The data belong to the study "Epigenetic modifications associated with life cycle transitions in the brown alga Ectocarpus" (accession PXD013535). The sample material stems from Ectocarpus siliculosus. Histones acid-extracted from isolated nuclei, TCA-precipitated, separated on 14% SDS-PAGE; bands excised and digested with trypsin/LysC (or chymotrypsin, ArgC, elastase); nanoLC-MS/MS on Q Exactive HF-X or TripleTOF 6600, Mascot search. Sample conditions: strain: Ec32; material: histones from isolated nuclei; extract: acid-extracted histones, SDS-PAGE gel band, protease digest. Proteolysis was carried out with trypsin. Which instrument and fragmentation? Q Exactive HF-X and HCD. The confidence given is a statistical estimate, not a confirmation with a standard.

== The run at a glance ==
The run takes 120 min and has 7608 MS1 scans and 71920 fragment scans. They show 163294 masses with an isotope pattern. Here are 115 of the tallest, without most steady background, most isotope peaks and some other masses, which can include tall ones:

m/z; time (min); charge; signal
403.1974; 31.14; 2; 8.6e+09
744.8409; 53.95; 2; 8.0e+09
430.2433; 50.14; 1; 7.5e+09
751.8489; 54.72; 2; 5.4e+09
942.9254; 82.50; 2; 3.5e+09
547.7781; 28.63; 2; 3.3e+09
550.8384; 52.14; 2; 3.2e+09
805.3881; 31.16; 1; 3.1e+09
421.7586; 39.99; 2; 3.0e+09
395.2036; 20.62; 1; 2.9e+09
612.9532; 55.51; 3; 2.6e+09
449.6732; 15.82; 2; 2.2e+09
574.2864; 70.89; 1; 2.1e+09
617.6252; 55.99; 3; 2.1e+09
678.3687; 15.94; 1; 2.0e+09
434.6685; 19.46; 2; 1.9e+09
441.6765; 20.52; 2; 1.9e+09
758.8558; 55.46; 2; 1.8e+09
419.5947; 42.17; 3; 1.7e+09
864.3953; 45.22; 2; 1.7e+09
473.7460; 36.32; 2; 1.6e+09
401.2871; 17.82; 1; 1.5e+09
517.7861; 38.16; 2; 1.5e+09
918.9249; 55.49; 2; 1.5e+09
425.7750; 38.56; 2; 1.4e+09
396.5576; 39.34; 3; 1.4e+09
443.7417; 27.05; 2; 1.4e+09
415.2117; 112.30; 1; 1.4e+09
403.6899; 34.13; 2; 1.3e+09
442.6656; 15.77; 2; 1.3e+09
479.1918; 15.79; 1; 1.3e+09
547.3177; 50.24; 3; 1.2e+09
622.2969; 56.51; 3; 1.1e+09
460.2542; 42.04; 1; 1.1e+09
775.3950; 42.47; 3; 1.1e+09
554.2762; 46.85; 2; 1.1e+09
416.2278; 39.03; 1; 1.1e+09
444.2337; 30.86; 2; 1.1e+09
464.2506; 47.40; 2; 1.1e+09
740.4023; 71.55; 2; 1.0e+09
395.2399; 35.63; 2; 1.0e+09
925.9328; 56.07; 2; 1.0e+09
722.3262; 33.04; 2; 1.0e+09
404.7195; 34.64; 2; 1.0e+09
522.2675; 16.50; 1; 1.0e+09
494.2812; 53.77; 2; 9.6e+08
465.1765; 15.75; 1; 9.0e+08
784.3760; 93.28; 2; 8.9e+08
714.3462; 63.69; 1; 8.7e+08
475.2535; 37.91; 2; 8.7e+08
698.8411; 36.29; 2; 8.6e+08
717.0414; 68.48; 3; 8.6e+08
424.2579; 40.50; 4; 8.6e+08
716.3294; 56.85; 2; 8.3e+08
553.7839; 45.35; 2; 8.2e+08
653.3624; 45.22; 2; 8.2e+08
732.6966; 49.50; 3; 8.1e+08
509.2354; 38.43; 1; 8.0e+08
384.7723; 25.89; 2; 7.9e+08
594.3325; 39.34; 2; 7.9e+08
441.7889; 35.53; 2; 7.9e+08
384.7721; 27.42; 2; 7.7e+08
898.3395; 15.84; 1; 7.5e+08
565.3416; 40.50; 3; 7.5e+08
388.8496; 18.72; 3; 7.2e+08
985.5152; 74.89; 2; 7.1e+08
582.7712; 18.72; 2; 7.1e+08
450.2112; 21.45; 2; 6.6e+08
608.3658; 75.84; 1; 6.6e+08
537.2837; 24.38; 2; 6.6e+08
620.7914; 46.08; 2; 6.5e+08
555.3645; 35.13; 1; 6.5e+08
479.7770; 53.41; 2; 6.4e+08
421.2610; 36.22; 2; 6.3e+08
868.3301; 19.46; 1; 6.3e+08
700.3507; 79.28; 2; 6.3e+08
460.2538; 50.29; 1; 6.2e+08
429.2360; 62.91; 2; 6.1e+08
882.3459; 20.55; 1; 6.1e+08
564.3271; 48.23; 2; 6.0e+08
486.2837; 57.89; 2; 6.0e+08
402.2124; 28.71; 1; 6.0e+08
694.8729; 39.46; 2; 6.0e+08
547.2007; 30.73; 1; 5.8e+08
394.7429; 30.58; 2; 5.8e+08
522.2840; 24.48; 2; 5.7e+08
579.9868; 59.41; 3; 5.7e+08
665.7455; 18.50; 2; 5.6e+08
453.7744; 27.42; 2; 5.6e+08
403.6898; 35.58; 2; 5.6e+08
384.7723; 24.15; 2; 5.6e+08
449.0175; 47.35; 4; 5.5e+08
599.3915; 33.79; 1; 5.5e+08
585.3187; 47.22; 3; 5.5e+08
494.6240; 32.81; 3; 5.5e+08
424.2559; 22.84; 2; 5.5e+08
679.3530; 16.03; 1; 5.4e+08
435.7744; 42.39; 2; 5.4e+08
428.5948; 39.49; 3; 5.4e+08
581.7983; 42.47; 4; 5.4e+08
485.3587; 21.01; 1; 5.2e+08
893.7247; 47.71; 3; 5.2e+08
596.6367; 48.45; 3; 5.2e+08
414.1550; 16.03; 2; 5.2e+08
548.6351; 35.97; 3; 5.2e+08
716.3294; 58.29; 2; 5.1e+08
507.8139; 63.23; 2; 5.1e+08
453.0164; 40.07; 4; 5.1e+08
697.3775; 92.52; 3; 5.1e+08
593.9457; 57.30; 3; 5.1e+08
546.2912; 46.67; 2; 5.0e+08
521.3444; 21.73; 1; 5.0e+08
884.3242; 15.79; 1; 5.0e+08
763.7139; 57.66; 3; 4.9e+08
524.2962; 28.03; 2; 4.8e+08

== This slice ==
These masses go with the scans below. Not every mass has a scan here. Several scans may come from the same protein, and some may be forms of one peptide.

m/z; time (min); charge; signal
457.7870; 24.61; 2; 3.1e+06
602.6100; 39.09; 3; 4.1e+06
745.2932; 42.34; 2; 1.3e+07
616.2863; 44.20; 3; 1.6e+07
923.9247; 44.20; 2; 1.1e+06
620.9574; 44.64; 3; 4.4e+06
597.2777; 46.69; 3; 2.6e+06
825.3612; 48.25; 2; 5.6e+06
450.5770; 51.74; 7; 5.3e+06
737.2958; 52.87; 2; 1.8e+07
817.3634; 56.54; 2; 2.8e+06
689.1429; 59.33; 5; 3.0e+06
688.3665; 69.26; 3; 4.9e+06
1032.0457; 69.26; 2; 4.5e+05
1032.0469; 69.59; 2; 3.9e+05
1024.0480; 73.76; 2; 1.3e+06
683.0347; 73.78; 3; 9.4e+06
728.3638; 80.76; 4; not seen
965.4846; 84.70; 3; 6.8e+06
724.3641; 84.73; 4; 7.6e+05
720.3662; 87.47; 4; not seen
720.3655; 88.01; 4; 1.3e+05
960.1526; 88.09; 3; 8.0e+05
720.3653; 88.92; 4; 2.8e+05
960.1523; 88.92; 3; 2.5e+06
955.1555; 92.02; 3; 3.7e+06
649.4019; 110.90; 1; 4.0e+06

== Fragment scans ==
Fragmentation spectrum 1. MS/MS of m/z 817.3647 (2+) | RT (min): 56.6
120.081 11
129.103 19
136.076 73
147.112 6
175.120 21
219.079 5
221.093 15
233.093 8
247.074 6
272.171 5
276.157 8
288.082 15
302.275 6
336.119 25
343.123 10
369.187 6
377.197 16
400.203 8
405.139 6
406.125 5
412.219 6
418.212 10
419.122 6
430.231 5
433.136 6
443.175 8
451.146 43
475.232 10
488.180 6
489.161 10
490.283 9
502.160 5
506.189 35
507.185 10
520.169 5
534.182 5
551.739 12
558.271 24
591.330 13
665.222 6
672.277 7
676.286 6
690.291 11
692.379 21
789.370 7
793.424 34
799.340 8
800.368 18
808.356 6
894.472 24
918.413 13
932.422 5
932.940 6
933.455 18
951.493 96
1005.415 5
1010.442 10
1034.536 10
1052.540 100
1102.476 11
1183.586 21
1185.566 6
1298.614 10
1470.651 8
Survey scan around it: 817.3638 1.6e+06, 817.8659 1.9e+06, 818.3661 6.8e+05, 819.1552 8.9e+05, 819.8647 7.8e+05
Proposed sequence: YGDDMTGTTTTLCVR
Probability: 0.99
From: ferredoxin--NADP(+) reductase (Esi_0112_0005, D8LCX8)
Peak identities: 1052.540 (y10), 951.493 (y9), 136.076 (imm. Y), 451.146 (b4), 793.424 (y7), 336.119 (b3), 894.472 (y8), 175.120 (y1), 1183.586 (y11), 692.379 (y6), 377.197 (y3), 221.093 (b2), 288.082 (internal-GDD), 591.330 (y5), 1034.536 (y10-H2O), 1298.614 (y12), 490.283 (y4), 1470.651 (y14), 419.122 (internal-GDDM), 665.222 (b6-H2O), 433.136 (b4-H2O), 247.074 (internal-DM), 808.356 (prec-H2O^2+), 219.079 (internal-DM-CO)

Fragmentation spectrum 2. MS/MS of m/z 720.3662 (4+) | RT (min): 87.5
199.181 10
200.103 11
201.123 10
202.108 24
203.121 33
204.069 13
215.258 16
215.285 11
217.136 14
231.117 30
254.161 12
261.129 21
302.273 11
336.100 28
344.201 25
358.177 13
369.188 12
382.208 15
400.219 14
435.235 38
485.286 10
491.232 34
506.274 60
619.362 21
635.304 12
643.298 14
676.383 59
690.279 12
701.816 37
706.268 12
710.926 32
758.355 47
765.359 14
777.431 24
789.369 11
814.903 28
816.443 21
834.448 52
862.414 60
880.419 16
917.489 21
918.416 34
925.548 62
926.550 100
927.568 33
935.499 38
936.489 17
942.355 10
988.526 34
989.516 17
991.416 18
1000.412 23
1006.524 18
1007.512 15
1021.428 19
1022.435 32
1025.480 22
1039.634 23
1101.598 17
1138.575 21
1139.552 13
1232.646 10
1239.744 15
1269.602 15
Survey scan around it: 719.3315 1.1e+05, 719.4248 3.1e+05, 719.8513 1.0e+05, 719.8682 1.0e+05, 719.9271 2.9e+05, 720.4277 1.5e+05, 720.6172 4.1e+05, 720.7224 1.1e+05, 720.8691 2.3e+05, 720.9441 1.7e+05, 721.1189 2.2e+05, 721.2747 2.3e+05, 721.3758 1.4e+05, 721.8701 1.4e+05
Proposed sequence: VMLM(ox)PEDKPETDLIMIATGTGIAPYR
Probability: 0.99
From: ferredoxin--NADP(+) reductase (Esi_0112_0005, D8LCX8)
Peak identities: 506.274 (y4), 676.383 (y6), 834.448 (y8), 758.355 (b13^2+), 935.499 (y9), 435.235 (y3), 701.816 (b12^2+), 988.526 (y10-H2O), 491.232 (b4), 203.121 (a2), 231.117 (b2), 814.903 (b14^2+), 344.201 (b3), 777.431 (y7), 917.489 (y9-H2O), 261.129 (internal-LM(ox)), 816.443 (y8-H2O), 619.362 (y5), 1006.524 (y10), 989.516 (y10-NH3), 1101.598 (y11-H2O), 880.419 (b15^2+), 1269.602 (b11-H2O), 358.177 (internal-LM(ox)P), 635.304 (b11-H2O^2+), 1232.646 (y12-H2O)

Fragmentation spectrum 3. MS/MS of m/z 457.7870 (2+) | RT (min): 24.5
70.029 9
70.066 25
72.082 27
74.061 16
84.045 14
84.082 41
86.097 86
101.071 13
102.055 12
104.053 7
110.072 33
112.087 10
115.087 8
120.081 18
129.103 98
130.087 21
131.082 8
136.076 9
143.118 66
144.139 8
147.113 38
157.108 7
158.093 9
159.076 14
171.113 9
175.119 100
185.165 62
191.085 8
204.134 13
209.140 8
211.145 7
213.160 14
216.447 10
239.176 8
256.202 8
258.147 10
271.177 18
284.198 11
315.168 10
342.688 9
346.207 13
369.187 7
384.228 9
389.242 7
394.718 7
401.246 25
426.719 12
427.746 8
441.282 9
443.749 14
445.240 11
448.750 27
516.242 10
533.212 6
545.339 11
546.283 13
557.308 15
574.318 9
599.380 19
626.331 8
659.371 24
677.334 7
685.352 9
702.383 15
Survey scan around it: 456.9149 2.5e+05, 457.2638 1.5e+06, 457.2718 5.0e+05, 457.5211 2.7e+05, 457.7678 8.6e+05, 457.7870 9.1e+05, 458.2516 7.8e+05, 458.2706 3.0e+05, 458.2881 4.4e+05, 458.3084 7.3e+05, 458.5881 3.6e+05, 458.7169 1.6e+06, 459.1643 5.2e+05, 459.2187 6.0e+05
Proposed sequence: LK(me)LTGPSGK
Probability: 0.95
From: ferredoxin--NADP(+) reductase (Esi_0112_0005, D8LCX8)
Peak identities: 129.103 (y1-H2O), 86.097 (imm. L/I), 84.082 (imm. K-NH3), 147.113 (y1), 401.246 (y8^2+), 70.066 (imm. P), 659.371 (y7), 130.087 (y1-NH3), 74.061 (imm. T), 204.134 (y2), 546.283 (y6), 445.240 (y5), 239.176 (b2-NH3), 256.202 (b2)

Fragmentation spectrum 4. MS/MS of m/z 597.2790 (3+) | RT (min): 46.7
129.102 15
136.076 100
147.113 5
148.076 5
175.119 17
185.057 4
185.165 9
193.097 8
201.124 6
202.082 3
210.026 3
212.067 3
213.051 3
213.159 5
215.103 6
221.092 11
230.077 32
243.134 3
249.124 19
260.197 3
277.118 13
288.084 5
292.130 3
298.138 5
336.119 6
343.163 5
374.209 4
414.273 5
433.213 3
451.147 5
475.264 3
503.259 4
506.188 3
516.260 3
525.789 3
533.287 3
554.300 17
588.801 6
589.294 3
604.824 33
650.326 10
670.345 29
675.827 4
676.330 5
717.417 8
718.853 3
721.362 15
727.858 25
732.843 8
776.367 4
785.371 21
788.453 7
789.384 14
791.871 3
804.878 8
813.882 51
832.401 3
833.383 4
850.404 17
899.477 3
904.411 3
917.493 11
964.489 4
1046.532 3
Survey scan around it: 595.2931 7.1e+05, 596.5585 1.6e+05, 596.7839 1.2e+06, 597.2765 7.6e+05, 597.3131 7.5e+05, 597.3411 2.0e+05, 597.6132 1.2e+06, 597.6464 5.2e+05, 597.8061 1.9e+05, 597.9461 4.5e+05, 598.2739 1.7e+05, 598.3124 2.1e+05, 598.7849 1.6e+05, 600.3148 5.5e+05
Against scan 1, the neutral mass is about 156.10 Da heavier. Shared peaks include scan 1's b2, b3, b4 and y1.
Proposed sequence: YGDDMTGTTTTLCVRR
Probability: 0.99
From: ferredoxin--NADP(+) reductase (Esi_0112_0005, D8LCX8)
Peak identities: 136.076 (imm. Y), 813.882 (y15^2+), 604.824 (y11^2+), 670.345 (y12^2+), 727.858 (y13^2+), 785.371 (y14^2+), 175.119 (y1), 554.300 (y10^2+), 221.092 (b2), 193.097 (a2), 804.878 (y15-H2O^2+), 336.119 (b3), 288.084 (internal-GDD), 451.147 (b4), 776.367 (y14-H2O^2+), 475.264 (y8^2+), 525.789 (y9^2+), 718.853 (y13-H2O^2+)

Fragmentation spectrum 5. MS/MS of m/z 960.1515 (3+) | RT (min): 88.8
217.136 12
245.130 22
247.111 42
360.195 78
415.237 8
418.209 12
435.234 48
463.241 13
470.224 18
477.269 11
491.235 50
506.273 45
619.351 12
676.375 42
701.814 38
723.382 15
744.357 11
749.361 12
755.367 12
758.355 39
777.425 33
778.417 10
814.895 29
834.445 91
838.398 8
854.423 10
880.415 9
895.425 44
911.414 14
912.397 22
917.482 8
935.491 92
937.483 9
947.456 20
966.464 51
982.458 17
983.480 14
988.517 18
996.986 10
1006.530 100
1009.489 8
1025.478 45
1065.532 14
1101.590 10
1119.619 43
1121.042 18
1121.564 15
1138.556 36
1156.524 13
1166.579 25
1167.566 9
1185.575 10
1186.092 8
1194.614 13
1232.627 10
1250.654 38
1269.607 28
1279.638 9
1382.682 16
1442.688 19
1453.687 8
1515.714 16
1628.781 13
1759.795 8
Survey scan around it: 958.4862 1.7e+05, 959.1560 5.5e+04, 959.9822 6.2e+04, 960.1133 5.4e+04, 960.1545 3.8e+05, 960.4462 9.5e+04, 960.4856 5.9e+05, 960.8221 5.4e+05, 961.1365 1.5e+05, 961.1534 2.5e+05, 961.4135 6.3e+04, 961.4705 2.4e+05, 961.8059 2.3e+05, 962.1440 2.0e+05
Same neutral mass as scan 2, at another charge. A modification may sit on another residue here, which would move the fragments between the two sites. Shared peaks include that scan's y3, y4, y5, y6, y7, y8, y9 and y10.
Proposed sequence: VM(ox)LMPEDKPETDLIMIATGTGIAPYR
Probability: 0.99
From: ferredoxin--NADP(+) reductase (Esi_0112_0005, D8LCX8)
Peak identities: 1006.530 (y10), 935.491 (y9), 834.445 (y8), 360.195 (b3), 491.235 (b4), 435.234 (y3), 506.273 (y4), 1119.619 (y11), 247.111 (b2), 676.375 (y6), 758.355 (b13^2+), 1250.654 (y12), 701.814 (b12^2+), 777.425 (y7), 814.895 (b14^2+), 245.130 (y4-NH3^2+), 988.517 (y10-H2O), 470.224 (internal-PEDK), 1515.714 (b13), 1194.614 (y22^2+), 463.241 (a4), 1628.781 (b14), 749.361 (b13-H2O^2+), 619.351 (y5), 418.209 (y3-NH3), 1101.590 (y11-H2O), 880.415 (b15^2+), 917.482 (y9-H2O), 1186.092 (y22-NH3^2+)

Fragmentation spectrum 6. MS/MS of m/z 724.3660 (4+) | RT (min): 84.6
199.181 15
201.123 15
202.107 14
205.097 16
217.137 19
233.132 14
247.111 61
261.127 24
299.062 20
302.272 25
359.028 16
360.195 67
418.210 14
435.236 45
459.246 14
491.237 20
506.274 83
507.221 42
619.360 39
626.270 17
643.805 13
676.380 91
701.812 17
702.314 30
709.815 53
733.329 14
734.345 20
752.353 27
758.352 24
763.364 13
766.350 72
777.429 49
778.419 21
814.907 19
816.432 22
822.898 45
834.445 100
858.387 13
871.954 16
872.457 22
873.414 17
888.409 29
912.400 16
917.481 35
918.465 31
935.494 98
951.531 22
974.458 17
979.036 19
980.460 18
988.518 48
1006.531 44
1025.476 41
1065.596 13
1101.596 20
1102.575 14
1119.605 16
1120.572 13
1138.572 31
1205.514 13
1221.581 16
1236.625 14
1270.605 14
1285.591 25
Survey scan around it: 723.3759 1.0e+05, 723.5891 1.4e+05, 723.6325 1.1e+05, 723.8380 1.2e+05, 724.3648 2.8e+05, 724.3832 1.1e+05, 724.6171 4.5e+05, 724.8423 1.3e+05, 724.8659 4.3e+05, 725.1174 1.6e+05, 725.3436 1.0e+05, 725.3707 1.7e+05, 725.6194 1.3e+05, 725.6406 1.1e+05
Against scan 2, the neutral mass is about 16.00 Da heavier. Recurring here: scan 2's y3, y4, y5, y6, y7, y8, y9 and y10. Moved by the same mass, divided by the ion's charge: scan 2's b2 to 247.111, b3 to 360.195, b4 to 507.221, b12^2+ to 709.815, b13^2+ to 766.350.
Proposed sequence: VM(ox)LM(ox)PEDKPETDLIMIATGTGIAPYR
Probability: 0.80
Lower-ranked matches: VM(ox)LMPEDKPETDLIM(ox)IATGTGIAPYR (confidence 0.15)
Too few site-determining ions to place the modification firmly.
From: ferredoxin--NADP(+) reductase (Esi_0112_0005, D8LCX8)
Peak identities (first sequence): 834.445 (y8), 935.494 (y9), 676.380 (y6), 506.274 (y4), 766.350 (b13^2+), 360.195 (b3), 247.111 (b2), 709.815 (b12^2+), 777.429 (y7), 988.518 (y10-H2O), 435.236 (y3), 822.898 (b14^2+), 1006.531 (y10), 507.221 (b4), 619.360 (y5), 917.481 (y9-H2O), 918.465 (y9-NH3), 888.409 (b15^2+), 1285.591 (b11-H2O), 261.127 (internal-M(ox)L), 816.432 (y8-H2O), 1101.596 (y11-H2O), 980.460 (b17^2+), 1119.605 (y11), 1221.581 (b23-H2O^2+), 233.132 (internal-M(ox)L-CO), 1102.575 (y11-NH3), 1270.605 (b24-NH3^2+), 733.329 (b6), 418.210 (y3-NH3), 459.246 (y9-H2O^2+)

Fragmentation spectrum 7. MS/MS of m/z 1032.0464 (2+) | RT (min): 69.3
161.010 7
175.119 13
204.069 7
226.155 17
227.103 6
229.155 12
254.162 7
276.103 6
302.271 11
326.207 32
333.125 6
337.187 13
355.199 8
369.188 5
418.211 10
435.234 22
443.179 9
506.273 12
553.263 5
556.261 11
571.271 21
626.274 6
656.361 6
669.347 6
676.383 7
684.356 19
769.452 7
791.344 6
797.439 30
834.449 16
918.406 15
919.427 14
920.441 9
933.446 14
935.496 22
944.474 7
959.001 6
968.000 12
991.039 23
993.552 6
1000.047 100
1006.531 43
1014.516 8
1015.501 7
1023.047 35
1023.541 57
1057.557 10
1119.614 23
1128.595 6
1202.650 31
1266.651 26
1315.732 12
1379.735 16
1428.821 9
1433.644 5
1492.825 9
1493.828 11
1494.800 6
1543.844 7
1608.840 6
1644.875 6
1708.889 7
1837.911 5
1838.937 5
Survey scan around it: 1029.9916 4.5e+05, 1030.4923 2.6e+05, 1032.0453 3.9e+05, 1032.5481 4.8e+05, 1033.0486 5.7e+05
Against scan 5, this peptide measures about 815.35 Da lighter. Recurring here: that scan's y3, y4, y6, y8, y9, y10 and y11.
Proposed sequence: KPETDLIM(ox)IATGTGIAPYR
Probability: 0.99
From: ferredoxin--NADP(+) reductase (Esi_0112_0005, D8LCX8)
Peak identities: 1000.047 (prec-CH4SO^2+), 1023.541 (prec-NH3^2+), 1006.531 (y10), 1023.047 (prec-H2O^2+), 1202.650 (y12-CH4SO), 797.439 (b7), 1266.651 (y12), 1119.614 (y11), 435.234 (y3), 935.496 (y9), 571.271 (b5), 684.356 (b6), 226.155 (b2), 1379.735 (y13), 834.449 (y8), 337.187 (b3-H2O), 175.119 (y1), 1315.732 (y13-CH4SO), 506.273 (y4), 968.000 (y18^2+), 1493.828 (b15-CH4SO), 556.261 (internal-PETDL), 1057.557 (b9), 418.211 (y3-NH3), 443.179 (internal-PETD), 1428.821 (y14-CH4SO), 1492.825 (y14), 355.199 (b3), 944.474 (b8), 1708.889 (y16), 1543.844 (y15-CH4SO), 676.383 (y6), 669.347 (internal-PETDLI), 227.103 (internal-PE), 959.001 (y18-H2O^2+), 656.361 (a6), 1128.595 (b10), 553.263 (b5-H2O)

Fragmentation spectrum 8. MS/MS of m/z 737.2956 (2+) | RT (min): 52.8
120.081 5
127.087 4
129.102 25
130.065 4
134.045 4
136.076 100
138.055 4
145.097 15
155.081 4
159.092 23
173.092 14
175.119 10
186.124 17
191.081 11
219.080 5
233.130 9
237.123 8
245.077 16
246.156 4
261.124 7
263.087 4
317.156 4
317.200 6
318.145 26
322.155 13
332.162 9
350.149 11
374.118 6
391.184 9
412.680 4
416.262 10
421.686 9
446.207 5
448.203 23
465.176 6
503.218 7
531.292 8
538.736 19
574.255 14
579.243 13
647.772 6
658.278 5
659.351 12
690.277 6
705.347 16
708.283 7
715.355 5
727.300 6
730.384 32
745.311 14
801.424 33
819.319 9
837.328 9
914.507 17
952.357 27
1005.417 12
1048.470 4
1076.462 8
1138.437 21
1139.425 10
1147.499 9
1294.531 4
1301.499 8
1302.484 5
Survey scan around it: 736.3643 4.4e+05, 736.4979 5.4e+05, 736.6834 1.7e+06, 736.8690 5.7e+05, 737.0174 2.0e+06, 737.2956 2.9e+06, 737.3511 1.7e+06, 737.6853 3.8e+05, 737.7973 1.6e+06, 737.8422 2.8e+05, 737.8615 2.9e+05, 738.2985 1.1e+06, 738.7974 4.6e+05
Proposed sequence: ATYWDEEMGKED
Probability: 0.99
From: ferredoxin--NADP(+) reductase (Esi_0112_0005, D8LCX8)
Peak identities: 136.076 (imm. Y), 952.357 (y8), 318.145 (b3-H2O), 159.092 (imm. W), 448.203 (y4), 1138.437 (y9), 186.124 (internal-GK), 245.077 (y2-H2O), 145.097 (a2), 173.092 (b2), 579.243 (y5), 322.155 (internal-YW-CO), 350.149 (internal-YW), 837.328 (y7), 819.319 (y7-H2O), 391.184 (y3), 1301.499 (y10), 708.283 (y6), 374.118 (internal-DEE), 690.277 (y6-H2O), 465.176 (internal-YWD), 446.207 (internal-EMGK), 155.081 (b2-H2O), 134.045 (y1), 263.087 (y2)

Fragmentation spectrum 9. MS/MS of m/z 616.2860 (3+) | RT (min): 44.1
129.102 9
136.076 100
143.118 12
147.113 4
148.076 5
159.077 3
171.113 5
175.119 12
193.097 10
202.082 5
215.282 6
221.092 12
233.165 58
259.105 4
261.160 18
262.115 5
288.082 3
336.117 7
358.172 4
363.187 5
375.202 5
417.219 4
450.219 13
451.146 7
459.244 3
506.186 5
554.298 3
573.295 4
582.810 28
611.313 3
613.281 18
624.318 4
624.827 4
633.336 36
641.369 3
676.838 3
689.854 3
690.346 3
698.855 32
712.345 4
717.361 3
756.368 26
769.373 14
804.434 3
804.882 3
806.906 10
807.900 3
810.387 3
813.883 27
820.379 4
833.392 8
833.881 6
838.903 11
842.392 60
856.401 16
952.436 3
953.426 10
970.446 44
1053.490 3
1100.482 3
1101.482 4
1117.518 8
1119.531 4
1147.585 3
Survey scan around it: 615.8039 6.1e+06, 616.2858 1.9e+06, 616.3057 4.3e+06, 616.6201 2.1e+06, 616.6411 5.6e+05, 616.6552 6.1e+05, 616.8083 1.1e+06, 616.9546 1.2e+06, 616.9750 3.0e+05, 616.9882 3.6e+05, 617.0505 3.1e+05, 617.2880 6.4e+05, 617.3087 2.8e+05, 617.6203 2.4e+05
Against scan 4, the neutral mass is about 57.02 Da heavier. The peaks in common include scan 4's b2, b3, b4 and y1. Shifted by that mass, divided by the ion's charge: scan 4's y9^2+ to 554.298, y10^2+ to 582.810, y11^2+ to 633.336, y12^2+ to 698.855, y13^2+ to 756.368.
Proposed sequence: YGDDMTGTTTTLC(cam)VRR
Probability: 0.99
From: ferredoxin--NADP(+) reductase (Esi_0112_0005, D8LCX8)
Peak identities: 136.076 (imm. Y), 842.392 (y15^2+), 633.336 (y11^2+), 698.855 (y12^2+), 582.810 (y10^2+), 813.883 (y14^2+), 756.368 (y13^2+), 221.092 (b2), 175.119 (y1), 193.097 (a2), 833.392 (y15-H2O^2+), 336.117 (b3), 451.146 (b4), 833.881 (y15-NH3^2+), 573.295 (y4-NH3), 624.827 (y11-NH3^2+), 288.082 (internal-GDD), 554.298 (y9^2+), 690.346 (y12-NH3^2+), 689.854 (y12-H2O^2+), 804.882 (y14-H2O^2+), 1147.585 (y10-NH3), 159.077 (internal-TG)
Probably co-isolated: LFNSGVYSTDK, 2+, precursor 615.80. Ions: 147.113 (y1), 261.160 (b2), 363.187 (y3), 375.202 (b3), 450.219 (y4), 613.281 (y5), 769.373 (y7), 856.401 (y8), 970.446 (y9), 1117.518 (y10)

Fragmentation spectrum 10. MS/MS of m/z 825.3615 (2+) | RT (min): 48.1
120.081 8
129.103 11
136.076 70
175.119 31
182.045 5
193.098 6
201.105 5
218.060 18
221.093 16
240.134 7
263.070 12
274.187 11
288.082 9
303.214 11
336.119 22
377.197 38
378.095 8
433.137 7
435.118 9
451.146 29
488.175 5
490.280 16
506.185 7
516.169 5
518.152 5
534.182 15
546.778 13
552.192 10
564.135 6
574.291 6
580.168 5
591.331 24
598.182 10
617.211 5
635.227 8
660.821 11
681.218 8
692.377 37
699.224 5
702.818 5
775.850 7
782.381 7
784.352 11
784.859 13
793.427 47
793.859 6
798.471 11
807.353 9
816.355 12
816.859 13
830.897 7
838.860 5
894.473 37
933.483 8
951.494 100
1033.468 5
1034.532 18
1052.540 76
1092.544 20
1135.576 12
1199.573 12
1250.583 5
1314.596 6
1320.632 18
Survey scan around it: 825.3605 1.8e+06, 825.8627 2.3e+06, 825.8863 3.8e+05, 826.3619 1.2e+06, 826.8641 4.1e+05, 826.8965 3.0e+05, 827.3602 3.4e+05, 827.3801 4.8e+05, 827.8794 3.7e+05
Against scan 1, this peptide measures about 15.99 Da heavier. Shared peaks include that scan's y3, y4, y5, y6, y7, y8, y9 and y10. Shifted by that mass: scan 1's y11 to 1199.573, y12 to 1314.596.
Proposed sequence: YGDDM(ox)TGTTTTLCVR
Probability: 0.99
From: ferredoxin--NADP(+) reductase (Esi_0112_0005, D8LCX8)
Peak identities: 951.494 (y9), 1052.540 (y10), 136.076 (imm. Y), 793.427 (y7), 377.197 (y3), 894.473 (y8), 692.377 (y6), 175.119 (y1), 451.146 (b4), 591.331 (y5), 336.119 (b3), 1034.532 (y10-H2O), 490.280 (y4), 221.093 (b2), 534.182 (b5-CH4SO), 816.859 (prec-H2O^2+ M+1), 1199.573 (y11), 816.355 (prec-H2O^2+), 263.070 (internal-DM(ox)), 1135.576 (y11-CH4SO), 274.187 (y2), 598.182 (b5), 435.118 (internal-GDDM(ox)), 288.082 (internal-GDD), 635.227 (b6-CH4SO), 681.218 (b6-H2O), 933.483 (y9-H2O), 378.095 (internal-DDM(ox)), 433.137 (b4-H2O), 193.098 (a2), 1314.596 (y12), 699.224 (b6), 580.168 (b5-H2O)

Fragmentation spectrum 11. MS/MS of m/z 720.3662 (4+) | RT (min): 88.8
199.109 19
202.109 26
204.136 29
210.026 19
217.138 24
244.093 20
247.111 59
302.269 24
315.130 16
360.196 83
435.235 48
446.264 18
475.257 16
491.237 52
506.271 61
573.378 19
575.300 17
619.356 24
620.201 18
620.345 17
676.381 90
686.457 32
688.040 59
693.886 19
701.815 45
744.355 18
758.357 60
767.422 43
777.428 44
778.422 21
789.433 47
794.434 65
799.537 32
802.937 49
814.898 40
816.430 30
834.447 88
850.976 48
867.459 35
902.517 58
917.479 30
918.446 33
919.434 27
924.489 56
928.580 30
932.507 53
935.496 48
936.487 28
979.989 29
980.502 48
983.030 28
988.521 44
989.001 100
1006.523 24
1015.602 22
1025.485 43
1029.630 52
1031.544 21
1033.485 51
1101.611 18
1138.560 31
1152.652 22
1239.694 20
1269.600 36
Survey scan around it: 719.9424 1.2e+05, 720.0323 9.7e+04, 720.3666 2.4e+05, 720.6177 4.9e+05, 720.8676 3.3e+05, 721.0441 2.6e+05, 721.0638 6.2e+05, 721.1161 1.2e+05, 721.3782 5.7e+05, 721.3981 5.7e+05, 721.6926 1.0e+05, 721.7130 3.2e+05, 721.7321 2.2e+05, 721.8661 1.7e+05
Same precursor as scan 2. A modification may sit on another residue here, which would move the fragments between the two sites. Recurring here: that scan's y3, y4, y5, y6, y7, y8, y9 and y10.
Proposed sequence: VM(ox)LMPEDKPETDLIMIATGTGIAPYR
Probability: 0.98
From: ferredoxin--NADP(+) reductase (Esi_0112_0005, D8LCX8)
Peak identities: 676.381 (y6), 834.447 (y8), 360.196 (b3), 506.271 (y4), 758.357 (b13^2+), 247.111 (b2), 491.237 (b4), 935.496 (y9), 435.235 (y3), 701.815 (b12^2+), 988.521 (y10-H2O), 777.428 (y7), 814.898 (b14^2+), 917.479 (y9-H2O), 816.430 (y8-H2O), 1006.523 (y10), 619.356 (y5), 1101.611 (y11-H2O)
Probably co-isolated: VPTYLGSAEDVTELINALKK, 3+, precursor 721.06. Ions: 686.457 (y6), 799.537 (y7), 928.580 (y8), 1029.630 (y9), 1033.485 (b10)

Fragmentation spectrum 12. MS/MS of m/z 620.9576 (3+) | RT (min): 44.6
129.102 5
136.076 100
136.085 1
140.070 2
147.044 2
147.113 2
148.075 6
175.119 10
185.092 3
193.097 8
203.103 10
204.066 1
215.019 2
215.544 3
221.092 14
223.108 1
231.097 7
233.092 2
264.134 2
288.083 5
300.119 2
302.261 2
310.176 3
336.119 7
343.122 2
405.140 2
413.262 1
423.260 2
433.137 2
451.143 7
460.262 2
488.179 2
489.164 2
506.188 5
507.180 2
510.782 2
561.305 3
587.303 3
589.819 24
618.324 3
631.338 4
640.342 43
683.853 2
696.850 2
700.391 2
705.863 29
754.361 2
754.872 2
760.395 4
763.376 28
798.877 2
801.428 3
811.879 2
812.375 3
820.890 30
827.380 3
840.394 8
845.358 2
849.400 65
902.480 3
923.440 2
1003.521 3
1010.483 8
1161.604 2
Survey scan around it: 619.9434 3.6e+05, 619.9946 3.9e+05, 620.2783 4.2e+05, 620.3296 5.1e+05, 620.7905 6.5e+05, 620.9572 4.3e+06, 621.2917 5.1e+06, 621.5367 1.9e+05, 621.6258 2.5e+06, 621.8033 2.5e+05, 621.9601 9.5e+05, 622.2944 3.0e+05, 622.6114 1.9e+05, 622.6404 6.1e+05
Compared with scan 9, this peptide measures about 14.01 Da heavier. Recurring here: that scan's b2, b3, b4 and y1. Shifted by that mass, divided by the ion's charge: scan 9's y9^2+ to 561.305, y10^2+ to 589.819, y11^2+ to 640.342, y12^2+ to 705.863, y13^2+ to 763.376.
Proposed sequence: YGDDMTGTTTTLC(cam)VR(me)R
Probability: 0.99
From: ferredoxin--NADP(+) reductase (Esi_0112_0005, D8LCX8)
Peak identities: 136.076 (imm. Y), 849.400 (y15^2+), 640.342 (y11^2+), 820.890 (y14^2+), 705.863 (y12^2+), 763.376 (y13^2+), 589.819 (y10^2+), 221.092 (b2), 175.119 (y1), 203.103 (internal-TT), 193.097 (a2), 840.394 (y15-H2O^2+), 336.119 (b3), 451.143 (b4), 288.083 (internal-GDD), 631.338 (y11-H2O^2+), 902.480 (y7-NH3), 561.305 (y9^2+), 587.303 (y4-NH3), 812.375 (y14-NH3^2+), 185.092 (internal-TT-H2O), 510.782 (y8^2+), 700.391 (y5-NH3), 696.850 (y12-H2O^2+), 1161.604 (y10-NH3), 811.879 (y14-H2O^2+), 433.137 (b4-H2O), 460.262 (y7^2+)

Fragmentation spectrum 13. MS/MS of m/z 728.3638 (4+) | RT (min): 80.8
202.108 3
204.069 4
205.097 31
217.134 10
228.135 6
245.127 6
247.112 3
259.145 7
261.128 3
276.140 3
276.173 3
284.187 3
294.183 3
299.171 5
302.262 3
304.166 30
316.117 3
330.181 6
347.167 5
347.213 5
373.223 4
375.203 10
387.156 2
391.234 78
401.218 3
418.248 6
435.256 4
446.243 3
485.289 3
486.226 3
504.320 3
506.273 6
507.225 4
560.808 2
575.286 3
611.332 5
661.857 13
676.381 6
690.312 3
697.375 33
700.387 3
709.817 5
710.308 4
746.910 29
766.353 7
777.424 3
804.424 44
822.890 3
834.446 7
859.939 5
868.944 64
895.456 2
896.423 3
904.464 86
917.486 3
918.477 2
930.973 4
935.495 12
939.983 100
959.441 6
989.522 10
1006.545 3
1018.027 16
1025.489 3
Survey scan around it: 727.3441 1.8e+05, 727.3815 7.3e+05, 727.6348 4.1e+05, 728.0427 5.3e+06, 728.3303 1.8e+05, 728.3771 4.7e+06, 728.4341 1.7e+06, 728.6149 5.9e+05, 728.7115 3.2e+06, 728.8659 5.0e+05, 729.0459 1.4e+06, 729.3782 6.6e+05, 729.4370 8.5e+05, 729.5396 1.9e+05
Proposed sequence: VMLM(diox)PEDKPETDLIM(ox)IATGTGIAPYR
Probability: 0.30
Lower-ranked matches: VM(diox)LMPEDKPETDLIM(ox)IATGTGIAPYR (confidence 0.10)
Too few site-determining ions to place the modification firmly.
From: ferredoxin--NADP(+) reductase (Esi_0112_0005, D8LCX8), if the peptide is right
Peak identities (first sequence): 804.424 (y15^2+), 746.910 (y14^2+), 935.495 (y9), 989.522 (y10-NH3), 834.446 (y8), 766.353 (b13^2+), 506.273 (y4), 676.381 (y6), 245.127 (y4-NH3^2+), 330.181 (y6-NH3^2+), 709.817 (b12^2+), 507.225 (b4), 777.424 (y7), 917.486 (y9-H2O), 822.890 (b14^2+), 1006.545 (y10), 896.423 (b15^2+), 918.477 (y9-NH3)

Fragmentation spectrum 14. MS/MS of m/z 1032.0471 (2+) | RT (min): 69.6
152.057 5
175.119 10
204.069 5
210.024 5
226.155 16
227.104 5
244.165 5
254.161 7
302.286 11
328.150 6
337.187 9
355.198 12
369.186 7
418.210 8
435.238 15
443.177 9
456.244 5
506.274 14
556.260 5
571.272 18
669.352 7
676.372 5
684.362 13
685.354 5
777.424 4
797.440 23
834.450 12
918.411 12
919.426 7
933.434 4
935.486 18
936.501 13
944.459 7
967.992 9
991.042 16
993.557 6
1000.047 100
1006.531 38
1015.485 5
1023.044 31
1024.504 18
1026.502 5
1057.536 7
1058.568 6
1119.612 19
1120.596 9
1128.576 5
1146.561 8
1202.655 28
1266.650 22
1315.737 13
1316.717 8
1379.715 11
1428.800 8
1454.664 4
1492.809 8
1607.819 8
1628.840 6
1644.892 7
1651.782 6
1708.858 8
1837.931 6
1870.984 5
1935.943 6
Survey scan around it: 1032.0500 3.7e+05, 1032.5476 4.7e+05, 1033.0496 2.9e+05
The same precursor as scan 7 and at about the same time. The peaks in common include scan 7's y8, y9, y10, y11, y12, y13, y14 and y18^2+.
Proposed sequence: KPETDLIM(ox)IATGTGIAPYR
Probability: 0.99
From: ferredoxin--NADP(+) reductase (Esi_0112_0005, D8LCX8)
Peak identities: 1000.047 (prec-CH4SO^2+), 1006.531 (y10), 1023.044 (prec-H2O^2+), 1202.655 (y12-CH4SO), 797.440 (b7), 1266.650 (y12), 1119.612 (y11), 935.486 (y9), 571.272 (b5), 226.155 (b2), 435.238 (y3), 506.274 (y4), 684.362 (b6), 1315.737 (y13-CH4SO), 834.450 (y8), 355.198 (b3), 1379.715 (y13), 175.119 (y1), 967.992 (y18^2+), 337.187 (b3-H2O), 443.177 (internal-PETD), 1708.858 (b17-NH3), 1492.809 (y14), 418.210 (y3-NH3), 1607.819 (y15), 944.459 (b8), 1644.892 (y16-CH4SO), 328.150 (internal-PET), 1837.931 (y17), 1628.840 (b16), 993.557 (b9-CH4SO), 676.372 (y6), 556.260 (internal-PETDL), 456.244 (b4), 1870.984 (b18-H2O), 1128.576 (b10), 685.354 (b13-H2O^2+), 227.104 (internal-PE), 777.424 (y7)

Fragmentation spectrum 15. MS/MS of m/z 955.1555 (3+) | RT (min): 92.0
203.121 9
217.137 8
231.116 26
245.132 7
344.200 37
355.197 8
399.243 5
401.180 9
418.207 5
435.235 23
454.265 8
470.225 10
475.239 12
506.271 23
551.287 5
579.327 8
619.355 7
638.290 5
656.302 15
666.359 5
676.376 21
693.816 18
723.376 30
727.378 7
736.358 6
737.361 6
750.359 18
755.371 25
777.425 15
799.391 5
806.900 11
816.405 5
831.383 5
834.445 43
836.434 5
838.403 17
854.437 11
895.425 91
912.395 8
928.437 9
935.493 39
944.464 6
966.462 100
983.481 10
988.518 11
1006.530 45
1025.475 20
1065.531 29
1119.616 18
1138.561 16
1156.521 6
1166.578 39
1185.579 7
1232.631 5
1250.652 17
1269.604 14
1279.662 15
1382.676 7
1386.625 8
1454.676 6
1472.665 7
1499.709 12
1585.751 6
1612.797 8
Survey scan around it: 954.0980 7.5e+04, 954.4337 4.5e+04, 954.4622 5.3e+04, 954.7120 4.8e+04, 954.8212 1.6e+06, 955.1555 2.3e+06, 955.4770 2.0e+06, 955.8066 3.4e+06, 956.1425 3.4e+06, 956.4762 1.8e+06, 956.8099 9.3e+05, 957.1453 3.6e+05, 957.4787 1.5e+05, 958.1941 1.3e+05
Proposed sequence: VMLMPEDKPETDLIMIATGTGIAPYR at M+1
Probability: 0.99
From: ferredoxin--NADP(+) reductase (Esi_0112_0005, D8LCX8)
Peak identities: 1006.530 (y10), 834.445 (y8), 935.493 (y9), 344.200 (b3), 231.116 (b2), 506.271 (y4), 435.235 (y3), 676.376 (y6), 750.359 (b13^2+), 1119.616 (y11), 693.816 (b12^2+), 1250.652 (y12), 777.425 (y7), 475.239 (b4), 1499.709 (b13), 806.900 (b14^2+), 988.518 (y10-H2O), 470.225 (internal-PEDK), 203.121 (a2), 1386.625 (b12), 217.137 (internal-ML-CO), 1612.797 (b14), 355.197 (internal-KPE), 619.355 (y5), 245.132 (internal-ML), 944.464 (b8), 418.207 (y3-NH3)

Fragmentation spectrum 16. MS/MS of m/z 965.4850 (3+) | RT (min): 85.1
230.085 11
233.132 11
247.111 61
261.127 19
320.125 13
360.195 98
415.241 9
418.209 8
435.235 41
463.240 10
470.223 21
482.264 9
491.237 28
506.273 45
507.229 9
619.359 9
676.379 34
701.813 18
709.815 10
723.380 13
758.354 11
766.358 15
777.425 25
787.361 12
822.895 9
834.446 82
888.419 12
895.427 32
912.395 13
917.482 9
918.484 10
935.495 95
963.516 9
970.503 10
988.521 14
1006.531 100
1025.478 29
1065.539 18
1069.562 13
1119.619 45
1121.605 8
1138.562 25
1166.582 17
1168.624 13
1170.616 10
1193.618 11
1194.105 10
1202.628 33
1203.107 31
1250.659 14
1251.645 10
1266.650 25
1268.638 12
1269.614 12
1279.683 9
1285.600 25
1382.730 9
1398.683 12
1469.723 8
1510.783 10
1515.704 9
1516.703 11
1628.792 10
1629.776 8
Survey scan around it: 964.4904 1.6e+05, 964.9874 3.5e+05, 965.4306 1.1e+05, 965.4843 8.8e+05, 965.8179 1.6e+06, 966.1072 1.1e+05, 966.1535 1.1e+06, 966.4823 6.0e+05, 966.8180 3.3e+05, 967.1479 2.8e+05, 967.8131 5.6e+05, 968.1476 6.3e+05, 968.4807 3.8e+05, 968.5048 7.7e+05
Against scan 2, the neutral mass is about 16.00 Da heavier. Shared peaks include scan 2's y3, y4, y5, y6, y7, y8, y9 and y10. Shifted by that mass, divided by the ion's charge: scan 2's b2 to 247.111, b3 to 360.195, b15^2+ to 888.419.
Proposed sequence: VM(ox)LMPEDKPETDLIM(ox)IATGTGIAPYR
Probability: 0.95
From: ferredoxin--NADP(+) reductase (Esi_0112_0005, D8LCX8)
Peak identities: 1006.531 (y10), 360.195 (b3), 935.495 (y9), 834.446 (y8), 247.111 (b2), 506.273 (y4), 1119.619 (y11), 435.235 (y3), 676.379 (y6), 491.237 (b4), 1266.650 (y12), 777.425 (y7), 470.223 (internal-PEDK), 261.127 (internal-M(ox)L), 701.813 (b12^2+), 988.521 (y10-H2O), 888.419 (b15^2+), 758.354 (b13^2+), 1516.703 (b13 M+1), 233.132 (internal-M(ox)L-CO), 918.484 (y9-H2O M+1), 463.240 (a4), 1194.105 (y22-NH3^2+), 1628.792 (b14), 917.482 (y9-H2O), 619.359 (y5), 1515.704 (b13), 418.209 (y3-NH3)

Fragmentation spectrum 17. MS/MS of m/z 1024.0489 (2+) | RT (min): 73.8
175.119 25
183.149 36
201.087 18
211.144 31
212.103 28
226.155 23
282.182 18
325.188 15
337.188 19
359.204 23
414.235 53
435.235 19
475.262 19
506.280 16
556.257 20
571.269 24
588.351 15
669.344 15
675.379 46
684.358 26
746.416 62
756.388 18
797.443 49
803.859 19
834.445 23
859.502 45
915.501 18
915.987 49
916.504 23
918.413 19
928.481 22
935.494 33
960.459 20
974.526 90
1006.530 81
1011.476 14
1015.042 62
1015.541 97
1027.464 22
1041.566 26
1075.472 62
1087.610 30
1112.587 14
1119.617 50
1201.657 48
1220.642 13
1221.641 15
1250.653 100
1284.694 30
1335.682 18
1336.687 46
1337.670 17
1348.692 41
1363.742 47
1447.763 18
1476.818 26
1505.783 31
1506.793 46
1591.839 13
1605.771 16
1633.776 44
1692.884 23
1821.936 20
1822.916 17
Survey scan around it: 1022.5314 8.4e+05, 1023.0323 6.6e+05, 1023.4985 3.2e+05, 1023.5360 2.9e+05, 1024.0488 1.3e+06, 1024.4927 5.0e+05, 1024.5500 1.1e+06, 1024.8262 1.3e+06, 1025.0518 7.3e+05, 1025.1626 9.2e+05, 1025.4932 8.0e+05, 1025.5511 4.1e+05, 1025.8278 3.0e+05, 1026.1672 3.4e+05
Relative to scan 7, the neutral mass is about 15.99 Da lighter. The peaks in common include scan 7's b7, y1, y3, y4, y8, y9, y10 and y11. Moved by the same mass: scan 7's b8 to 928.481, b9 to 1041.566, b10 to 1112.587, y12 to 1250.653, y13 to 1363.742.
Proposed sequence: KPETDLIMIATGTGIAPYR
Probability: 0.98
From: ferredoxin--NADP(+) reductase (Esi_0112_0005, D8LCX8)
Peak identities: 1250.653 (y12), 1015.541 (prec-NH3^2+), 1006.530 (y10), 1015.042 (prec-H2O^2+), 1119.617 (y11), 797.443 (b7), 1363.742 (y13), 935.494 (y9), 684.358 (b6), 1476.818 (y14), 1041.566 (b9), 175.119 (y1), 571.269 (b5), 226.155 (b2), 1692.884 (y16), 834.445 (y8), 928.481 (b8), 556.257 (internal-PETDL), 1821.936 (y17), 337.188 (b3-H2O), 435.235 (y3), 282.182 (internal-IAP), 506.280 (y4), 669.344 (internal-PETDLI), 1112.587 (b10), 1591.839 (y15)

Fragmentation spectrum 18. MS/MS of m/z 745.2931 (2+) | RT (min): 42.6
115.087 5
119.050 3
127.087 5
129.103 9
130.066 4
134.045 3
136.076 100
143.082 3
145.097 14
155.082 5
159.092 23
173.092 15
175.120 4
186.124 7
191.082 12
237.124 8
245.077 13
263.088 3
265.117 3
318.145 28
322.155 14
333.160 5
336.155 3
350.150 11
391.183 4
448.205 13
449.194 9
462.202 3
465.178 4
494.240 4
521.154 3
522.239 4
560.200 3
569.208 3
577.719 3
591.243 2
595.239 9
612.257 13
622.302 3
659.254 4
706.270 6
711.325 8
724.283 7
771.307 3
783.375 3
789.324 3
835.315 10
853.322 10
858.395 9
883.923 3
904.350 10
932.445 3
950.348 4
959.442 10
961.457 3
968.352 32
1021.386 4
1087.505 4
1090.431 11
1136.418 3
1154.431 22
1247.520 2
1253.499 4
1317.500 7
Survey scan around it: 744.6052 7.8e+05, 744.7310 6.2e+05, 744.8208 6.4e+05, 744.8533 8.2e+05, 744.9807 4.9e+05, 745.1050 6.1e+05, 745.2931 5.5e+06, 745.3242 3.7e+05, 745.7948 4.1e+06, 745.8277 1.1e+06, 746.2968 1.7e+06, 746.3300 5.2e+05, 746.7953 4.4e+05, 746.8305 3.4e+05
Compared with scan 8, the neutral mass is about 15.99 Da heavier. Recurring here: scan 8's b2, y1, y2, y3 and y4. Moved by the same mass: that scan's y5 to 595.239, y6 to 724.283, y7 to 853.322, y8 to 968.352, y9 to 1154.431.
Proposed sequence: ATYWDEEM(ox)GKED
Probability: 0.99
From: ferredoxin--NADP(+) reductase (Esi_0112_0005, D8LCX8)
Peak identities: 136.076 (imm. Y), 968.352 (y8), 318.145 (b3-H2O), 159.092 (imm. W), 1154.431 (y9), 173.092 (b2), 322.155 (internal-YW-CO), 145.097 (a2), 245.077 (y2-H2O), 448.205 (y4), 350.150 (internal-YW), 1090.431 (y9-CH4SO), 853.322 (y7), 904.350 (y8-CH4SO), 835.315 (y7-H2O), 595.239 (y5), 237.124 (internal-TY-CO), 1317.500 (y10), 724.283 (y6), 186.124 (internal-GK), 706.270 (y6-H2O), 155.082 (b2-H2O), 333.160 (internal-M(ox)GK), 465.178 (internal-YWD), 1253.499 (y10-CH4SO), 950.348 (y8-H2O), 391.183 (y3), 494.240 (a4), 522.239 (b4), 659.254 (y10^2+), 336.155 (b3), 521.154 (internal-DEEM(ox)), 265.117 (internal-TY), 560.200 (internal-WDEE), 789.324 (y7-CH4SO), 577.719 (y9^2+), 462.202 (internal-EM(ox)GK), 569.208 (y9-NH3^2+), 1136.418 (y9-H2O), 134.045 (y1), 263.088 (y2)

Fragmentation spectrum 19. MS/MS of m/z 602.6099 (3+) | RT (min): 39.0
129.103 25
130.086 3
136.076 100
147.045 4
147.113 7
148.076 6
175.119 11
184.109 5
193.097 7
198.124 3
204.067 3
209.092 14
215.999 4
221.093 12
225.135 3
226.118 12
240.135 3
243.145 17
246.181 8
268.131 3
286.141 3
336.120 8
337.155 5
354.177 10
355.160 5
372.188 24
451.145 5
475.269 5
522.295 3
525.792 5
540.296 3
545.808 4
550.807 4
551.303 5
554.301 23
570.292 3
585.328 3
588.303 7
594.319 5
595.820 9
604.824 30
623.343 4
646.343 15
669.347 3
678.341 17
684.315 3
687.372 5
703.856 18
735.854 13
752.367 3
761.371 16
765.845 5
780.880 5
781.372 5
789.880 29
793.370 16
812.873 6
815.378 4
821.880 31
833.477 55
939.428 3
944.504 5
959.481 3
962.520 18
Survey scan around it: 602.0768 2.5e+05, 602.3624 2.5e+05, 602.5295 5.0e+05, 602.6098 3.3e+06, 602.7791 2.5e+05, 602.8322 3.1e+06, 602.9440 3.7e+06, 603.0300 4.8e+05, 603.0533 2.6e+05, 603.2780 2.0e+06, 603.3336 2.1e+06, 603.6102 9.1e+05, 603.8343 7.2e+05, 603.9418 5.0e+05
Compared with scan 4, this peptide measures about 15.99 Da heavier. Shared peaks include that scan's b2, b3, b4, y1, y8^2+, y9^2+, y10^2+ and y11^2+. Shifted by that mass, divided by the ion's charge: that scan's y12^2+ to 678.341, y13^2+ to 735.854, y14^2+ to 793.370, y15^2+ to 821.880.
Proposed sequence: YGDDM(ox)TGTTTTLCVRR
Probability: 0.99
From: ferredoxin--NADP(+) reductase (Esi_0112_0005, D8LCX8)
Peak identities: 136.076 (imm. Y), 821.880 (y15^2+), 604.824 (y11^2+), 789.880 (y15-CH4SO^2+), 554.301 (y10^2+), 703.856 (y13-CH4SO^2+), 678.341 (y12^2+), 761.371 (y14-CH4SO^2+), 793.370 (y14^2+), 646.343 (y12-CH4SO^2+), 735.854 (y13^2+), 221.093 (b2), 175.119 (y1), 595.820 (y11-H2O^2+), 336.120 (b3), 193.097 (a2), 812.873 (y15-H2O^2+), 475.269 (y8^2+), 451.145 (b4), 525.792 (y9^2+), 669.347 (y12-H2O^2+)

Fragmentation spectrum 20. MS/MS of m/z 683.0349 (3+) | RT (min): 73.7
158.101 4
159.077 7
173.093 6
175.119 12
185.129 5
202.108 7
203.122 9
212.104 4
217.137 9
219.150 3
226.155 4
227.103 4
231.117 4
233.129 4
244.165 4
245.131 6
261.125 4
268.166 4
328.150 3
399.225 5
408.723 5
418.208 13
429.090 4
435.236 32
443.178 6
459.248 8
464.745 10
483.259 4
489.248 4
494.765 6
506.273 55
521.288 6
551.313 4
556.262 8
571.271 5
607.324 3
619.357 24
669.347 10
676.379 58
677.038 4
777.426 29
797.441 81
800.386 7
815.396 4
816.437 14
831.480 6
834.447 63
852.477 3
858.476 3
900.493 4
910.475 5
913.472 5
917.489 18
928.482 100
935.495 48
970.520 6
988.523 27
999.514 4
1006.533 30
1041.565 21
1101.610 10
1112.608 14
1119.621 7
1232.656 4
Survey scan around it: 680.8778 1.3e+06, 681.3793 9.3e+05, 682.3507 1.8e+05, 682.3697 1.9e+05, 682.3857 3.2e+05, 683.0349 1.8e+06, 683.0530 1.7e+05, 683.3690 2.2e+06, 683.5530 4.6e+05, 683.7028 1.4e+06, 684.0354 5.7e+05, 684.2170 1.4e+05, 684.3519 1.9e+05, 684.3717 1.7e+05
Same neutral mass as scan 17, in a different charge state and at about the same time. Recurring here: that scan's b10, y1, y3, y4, y8, y9, y10 and y11.
Proposed sequence: KPETDLIMIATGTGIAPYR
Probability: 0.99
From: ferredoxin--NADP(+) reductase (Esi_0112_0005, D8LCX8)
Peak identities: 928.482 (b8), 797.441 (b7), 834.447 (y8), 676.379 (y6), 506.273 (y4), 935.495 (y9), 435.236 (y3), 1006.533 (y10), 777.426 (y7), 988.523 (y10-H2O), 619.357 (y5), 1041.565 (b9), 917.489 (y9-H2O), 1112.608 (b10), 816.437 (y8-H2O), 418.208 (y3-NH3), 175.119 (y1), 669.347 (internal-PETDLI), 464.745 (b8^2+), 1101.610 (y11-H2O), 217.137 (internal-IM-CO), 556.262 (internal-PETDL), 459.248 (y9-H2O^2+), 1119.621 (y11), 159.077 (internal-TG), 521.288 (b9^2+), 494.765 (y10-H2O^2+), 245.131 (internal-IM), 173.093 (internal-AT), 443.178 (internal-PETD), 571.271 (b5), 185.129 (internal-IA), 408.723 (y8-H2O^2+), 399.225 (b7^2+), 910.475 (b8-H2O), 227.103 (internal-PE), 551.313 (y11-H2O^2+), 489.248 (y4-NH3), 226.155 (b2), 233.129 (internal-PY-CO), 900.493 (a8), 677.038 (prec-H2O^3+), 1232.656 (y12-H2O), 261.125 (internal-PY), 328.150 (internal-PET), 607.324 (b11^2+)

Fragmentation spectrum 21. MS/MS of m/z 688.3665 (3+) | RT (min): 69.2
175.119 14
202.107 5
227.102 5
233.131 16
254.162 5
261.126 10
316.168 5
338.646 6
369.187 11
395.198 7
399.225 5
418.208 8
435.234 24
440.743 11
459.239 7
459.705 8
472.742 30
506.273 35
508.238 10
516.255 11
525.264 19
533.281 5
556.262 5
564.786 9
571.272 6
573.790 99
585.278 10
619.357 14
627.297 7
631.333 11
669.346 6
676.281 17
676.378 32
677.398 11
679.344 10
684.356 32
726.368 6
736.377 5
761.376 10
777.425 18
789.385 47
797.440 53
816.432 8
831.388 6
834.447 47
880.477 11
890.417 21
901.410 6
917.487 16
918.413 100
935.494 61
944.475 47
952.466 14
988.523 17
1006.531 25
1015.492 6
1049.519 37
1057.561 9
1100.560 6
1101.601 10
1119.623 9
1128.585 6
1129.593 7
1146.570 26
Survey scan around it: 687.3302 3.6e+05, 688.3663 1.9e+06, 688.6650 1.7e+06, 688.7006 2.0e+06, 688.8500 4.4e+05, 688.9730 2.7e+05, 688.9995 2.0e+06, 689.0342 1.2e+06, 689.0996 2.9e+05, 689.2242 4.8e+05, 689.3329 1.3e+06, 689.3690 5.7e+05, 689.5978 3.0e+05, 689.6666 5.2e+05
The same neutral mass as scan 7, at another charge and at about the same time. Recurring here: that scan's y1, y3, y4, y6, y8, y9, y10 and y11.
Proposed sequence: KPETDLIM(ox)IATGTGIAPYR
Probability: 0.99
From: ferredoxin--NADP(+) reductase (Esi_0112_0005, D8LCX8)
Peak identities: 935.494 (y9), 797.440 (b7), 834.447 (y8), 944.475 (b8), 506.273 (y4), 676.378 (y6), 684.356 (b6), 472.742 (b8^2+), 1006.531 (y10), 435.234 (y3), 777.425 (y7), 988.523 (y10-H2O), 917.487 (y9-H2O), 233.131 (internal-IM(ox)-CO), 175.119 (y1), 619.357 (y5), 880.477 (b8-CH4SO), 1101.601 (y11-H2O), 261.126 (internal-IM(ox)), 1119.623 (y11), 1057.561 (b9), 816.432 (y8-H2O), 418.208 (y3-NH3), 571.272 (b5), 669.346 (internal-PETDLI), 556.262 (internal-PETDL), 227.102 (internal-PE), 399.225 (b7^2+)

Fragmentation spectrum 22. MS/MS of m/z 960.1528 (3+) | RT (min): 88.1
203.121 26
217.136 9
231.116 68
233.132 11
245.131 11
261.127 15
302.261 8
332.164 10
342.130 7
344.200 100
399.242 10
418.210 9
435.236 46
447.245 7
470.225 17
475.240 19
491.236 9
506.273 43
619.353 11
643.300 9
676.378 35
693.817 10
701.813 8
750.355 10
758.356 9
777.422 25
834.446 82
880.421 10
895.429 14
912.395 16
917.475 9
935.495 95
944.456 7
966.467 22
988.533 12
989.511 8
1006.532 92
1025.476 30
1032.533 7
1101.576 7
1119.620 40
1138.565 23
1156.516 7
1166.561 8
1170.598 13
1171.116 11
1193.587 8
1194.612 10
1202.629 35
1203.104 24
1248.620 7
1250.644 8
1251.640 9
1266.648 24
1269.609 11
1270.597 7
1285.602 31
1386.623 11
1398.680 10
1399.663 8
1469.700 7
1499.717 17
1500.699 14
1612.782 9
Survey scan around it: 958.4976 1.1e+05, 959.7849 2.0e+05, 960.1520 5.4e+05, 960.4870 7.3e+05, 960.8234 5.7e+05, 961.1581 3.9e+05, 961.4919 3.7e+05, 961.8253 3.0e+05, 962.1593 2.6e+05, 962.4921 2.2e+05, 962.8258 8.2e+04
The same neutral mass as scan 2, in a different charge state. A modification may sit on another residue here, which would move the fragments between the two sites. The peaks in common include that scan's y3, y4, y5, y6, y7, y8, y9 and y10.
Proposed sequence: VMLMPEDKPETDLIM(ox)IATGTGIAPYR
Probability: 0.99
From: ferredoxin--NADP(+) reductase (Esi_0112_0005, D8LCX8)
Peak identities: 344.200 (b3), 935.495 (y9), 1006.532 (y10), 834.446 (y8), 231.116 (b2), 435.236 (y3), 506.273 (y4), 1119.620 (y11), 676.378 (y6), 203.121 (a2), 777.422 (y7), 1266.648 (y12), 475.240 (b4), 470.225 (internal-PEDK), 1499.717 (b13), 261.127 (internal-IM(ox)), 988.533 (y10-H2O), 245.131 (internal-ML), 233.132 (internal-IM(ox)-CO), 1386.623 (b12), 619.353 (y5), 880.421 (b15^2+), 693.817 (b12^2+), 750.355 (b13^2+), 332.164 (internal-M(ox)IA), 917.475 (y9-H2O), 418.210 (y3-NH3), 1612.782 (b14), 217.136 (internal-ML-CO), 989.511 (y10-NH3), 1193.587 (y22-H2O^2+), 342.130 (internal-PED), 944.456 (b8), 447.245 (a4)

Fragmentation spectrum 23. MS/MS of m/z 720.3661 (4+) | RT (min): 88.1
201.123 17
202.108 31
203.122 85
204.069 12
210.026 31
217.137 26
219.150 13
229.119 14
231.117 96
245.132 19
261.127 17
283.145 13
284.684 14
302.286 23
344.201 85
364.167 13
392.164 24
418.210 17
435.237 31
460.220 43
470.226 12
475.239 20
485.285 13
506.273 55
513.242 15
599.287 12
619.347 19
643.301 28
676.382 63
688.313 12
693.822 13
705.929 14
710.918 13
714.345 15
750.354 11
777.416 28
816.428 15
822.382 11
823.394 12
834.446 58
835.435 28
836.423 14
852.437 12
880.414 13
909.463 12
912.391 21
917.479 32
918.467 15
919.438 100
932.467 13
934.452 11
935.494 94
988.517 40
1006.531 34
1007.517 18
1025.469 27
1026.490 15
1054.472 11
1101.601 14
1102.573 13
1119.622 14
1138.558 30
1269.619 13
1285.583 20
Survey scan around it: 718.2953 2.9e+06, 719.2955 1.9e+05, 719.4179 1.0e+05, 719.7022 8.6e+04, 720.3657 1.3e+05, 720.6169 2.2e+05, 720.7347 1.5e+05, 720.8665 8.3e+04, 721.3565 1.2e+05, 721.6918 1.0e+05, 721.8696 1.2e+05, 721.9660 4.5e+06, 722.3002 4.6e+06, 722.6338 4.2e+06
The same precursor as scan 2. A modification may sit on another residue here, which would move the fragments between the two sites. Shared peaks include that scan's y3, y4, y5, y6, y7, y8, y9 and y10.
Proposed sequence: VMLMPEDKPETDLIM(ox)IATGTGIAPYR
Probability: 0.98
From: ferredoxin--NADP(+) reductase (Esi_0112_0005, D8LCX8)
Peak identities: 231.117 (b2), 935.494 (y9), 203.122 (a2), 344.201 (b3), 676.382 (y6), 834.446 (y8), 506.273 (y4), 988.517 (y10-H2O), 1006.531 (y10), 917.479 (y9-H2O), 435.237 (y3), 777.416 (y7), 217.137 (internal-ML-CO), 475.239 (b4), 245.132 (internal-ML), 619.347 (y5), 201.123 (internal-DL-CO), 261.127 (internal-IM(ox)), 418.210 (y3-NH3), 918.467 (y9-NH3), 816.428 (y8-H2O), 1119.622 (y11), 1101.601 (y11-H2O), 229.119 (internal-DL), 1102.573 (y11-NH3), 693.822 (b12^2+), 880.414 (b15^2+), 470.226 (internal-PEDK), 750.354 (b13^2+)

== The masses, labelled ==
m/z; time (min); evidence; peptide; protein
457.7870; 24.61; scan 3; LK(me)LTGPSGK; ferredoxin--NADP(+) reductase (D8LCX8)
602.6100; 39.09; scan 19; YGDDM(ox)TGTTTTLCVRR; ferredoxin--NADP(+) reductase (D8LCX8)
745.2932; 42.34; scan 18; ATYWDEEM(ox)GKED; ferredoxin--NADP(+) reductase (D8LCX8)
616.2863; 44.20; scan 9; YGDDMTGTTTTLC(cam)VRR; ferredoxin--NADP(+) reductase (D8LCX8)
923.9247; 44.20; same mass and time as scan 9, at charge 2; YGDDMTGTTTTLC(cam)VRR; ferredoxin--NADP(+) reductase (D8LCX8)
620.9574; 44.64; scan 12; YGDDMTGTTTTLC(cam)VR(me)R; ferredoxin--NADP(+) reductase (D8LCX8)
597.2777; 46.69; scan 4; YGDDMTGTTTTLCVRR; ferredoxin--NADP(+) reductase (D8LCX8)
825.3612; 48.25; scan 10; YGDDM(ox)TGTTTTLCVR; ferredoxin--NADP(+) reductase (D8LCX8)
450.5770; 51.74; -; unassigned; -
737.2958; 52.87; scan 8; ATYWDEEMGKED; ferredoxin--NADP(+) reductase (D8LCX8)
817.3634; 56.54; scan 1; YGDDMTGTTTTLCVR; ferredoxin--NADP(+) reductase (D8LCX8)
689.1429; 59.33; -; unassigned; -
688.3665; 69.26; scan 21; KPETDLIM(ox)IATGTGIAPYR; ferredoxin--NADP(+) reductase (D8LCX8)
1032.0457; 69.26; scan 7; KPETDLIM(ox)IATGTGIAPYR; ferredoxin--NADP(+) reductase (D8LCX8)
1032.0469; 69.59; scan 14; KPETDLIM(ox)IATGTGIAPYR; ferredoxin--NADP(+) reductase (D8LCX8)
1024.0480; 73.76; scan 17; KPETDLIMIATGTGIAPYR; ferredoxin--NADP(+) reductase (D8LCX8)
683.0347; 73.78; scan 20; KPETDLIMIATGTGIAPYR; ferredoxin--NADP(+) reductase (D8LCX8)
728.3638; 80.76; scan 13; VMLM(diox)PEDKPETDLIM(ox)IATGTGIAPYR (only a guess); ferredoxin--NADP(+) reductase (D8LCX8), if the peptide is right
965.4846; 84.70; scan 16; VM(ox)LMPEDKPETDLIM(ox)IATGTGIAPYR; ferredoxin--NADP(+) reductase (D8LCX8)
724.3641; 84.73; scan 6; VM(ox)LM(ox)PEDKPETDLIMIATGTGIAPYR (site uncertain); ferredoxin--NADP(+) reductase (D8LCX8)
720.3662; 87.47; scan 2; VMLM(ox)PEDKPETDLIMIATGTGIAPYR; ferredoxin--NADP(+) reductase (D8LCX8)
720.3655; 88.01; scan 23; VMLMPEDKPETDLIM(ox)IATGTGIAPYR; ferredoxin--NADP(+) reductase (D8LCX8)
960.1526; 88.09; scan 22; VMLMPEDKPETDLIM(ox)IATGTGIAPYR; ferredoxin--NADP(+) reductase (D8LCX8)
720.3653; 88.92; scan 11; VM(ox)LMPEDKPETDLIMIATGTGIAPYR; ferredoxin--NADP(+) reductase (D8LCX8)
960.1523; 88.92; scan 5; VM(ox)LMPEDKPETDLIMIATGTGIAPYR; ferredoxin--NADP(+) reductase (D8LCX8)
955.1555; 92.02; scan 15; VMLMPEDKPETDLIMIATGTGIAPYR at M+1; ferredoxin--NADP(+) reductase (D8LCX8)
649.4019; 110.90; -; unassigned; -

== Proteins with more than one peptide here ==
- Scans 1, 2, 3, 4, 5, 6, 7, 8, 9, 10, 11, 12, 14, 15, 16, 17, 18, 19, 20, 21, 22 and 23: 6 peptides of ferredoxin--NADP(+) reductase (Esi_0112_0005, D8LCX8). These scans cover residues 168-195 and 215-249 of its 414 residues. Scan 13 may belong here too.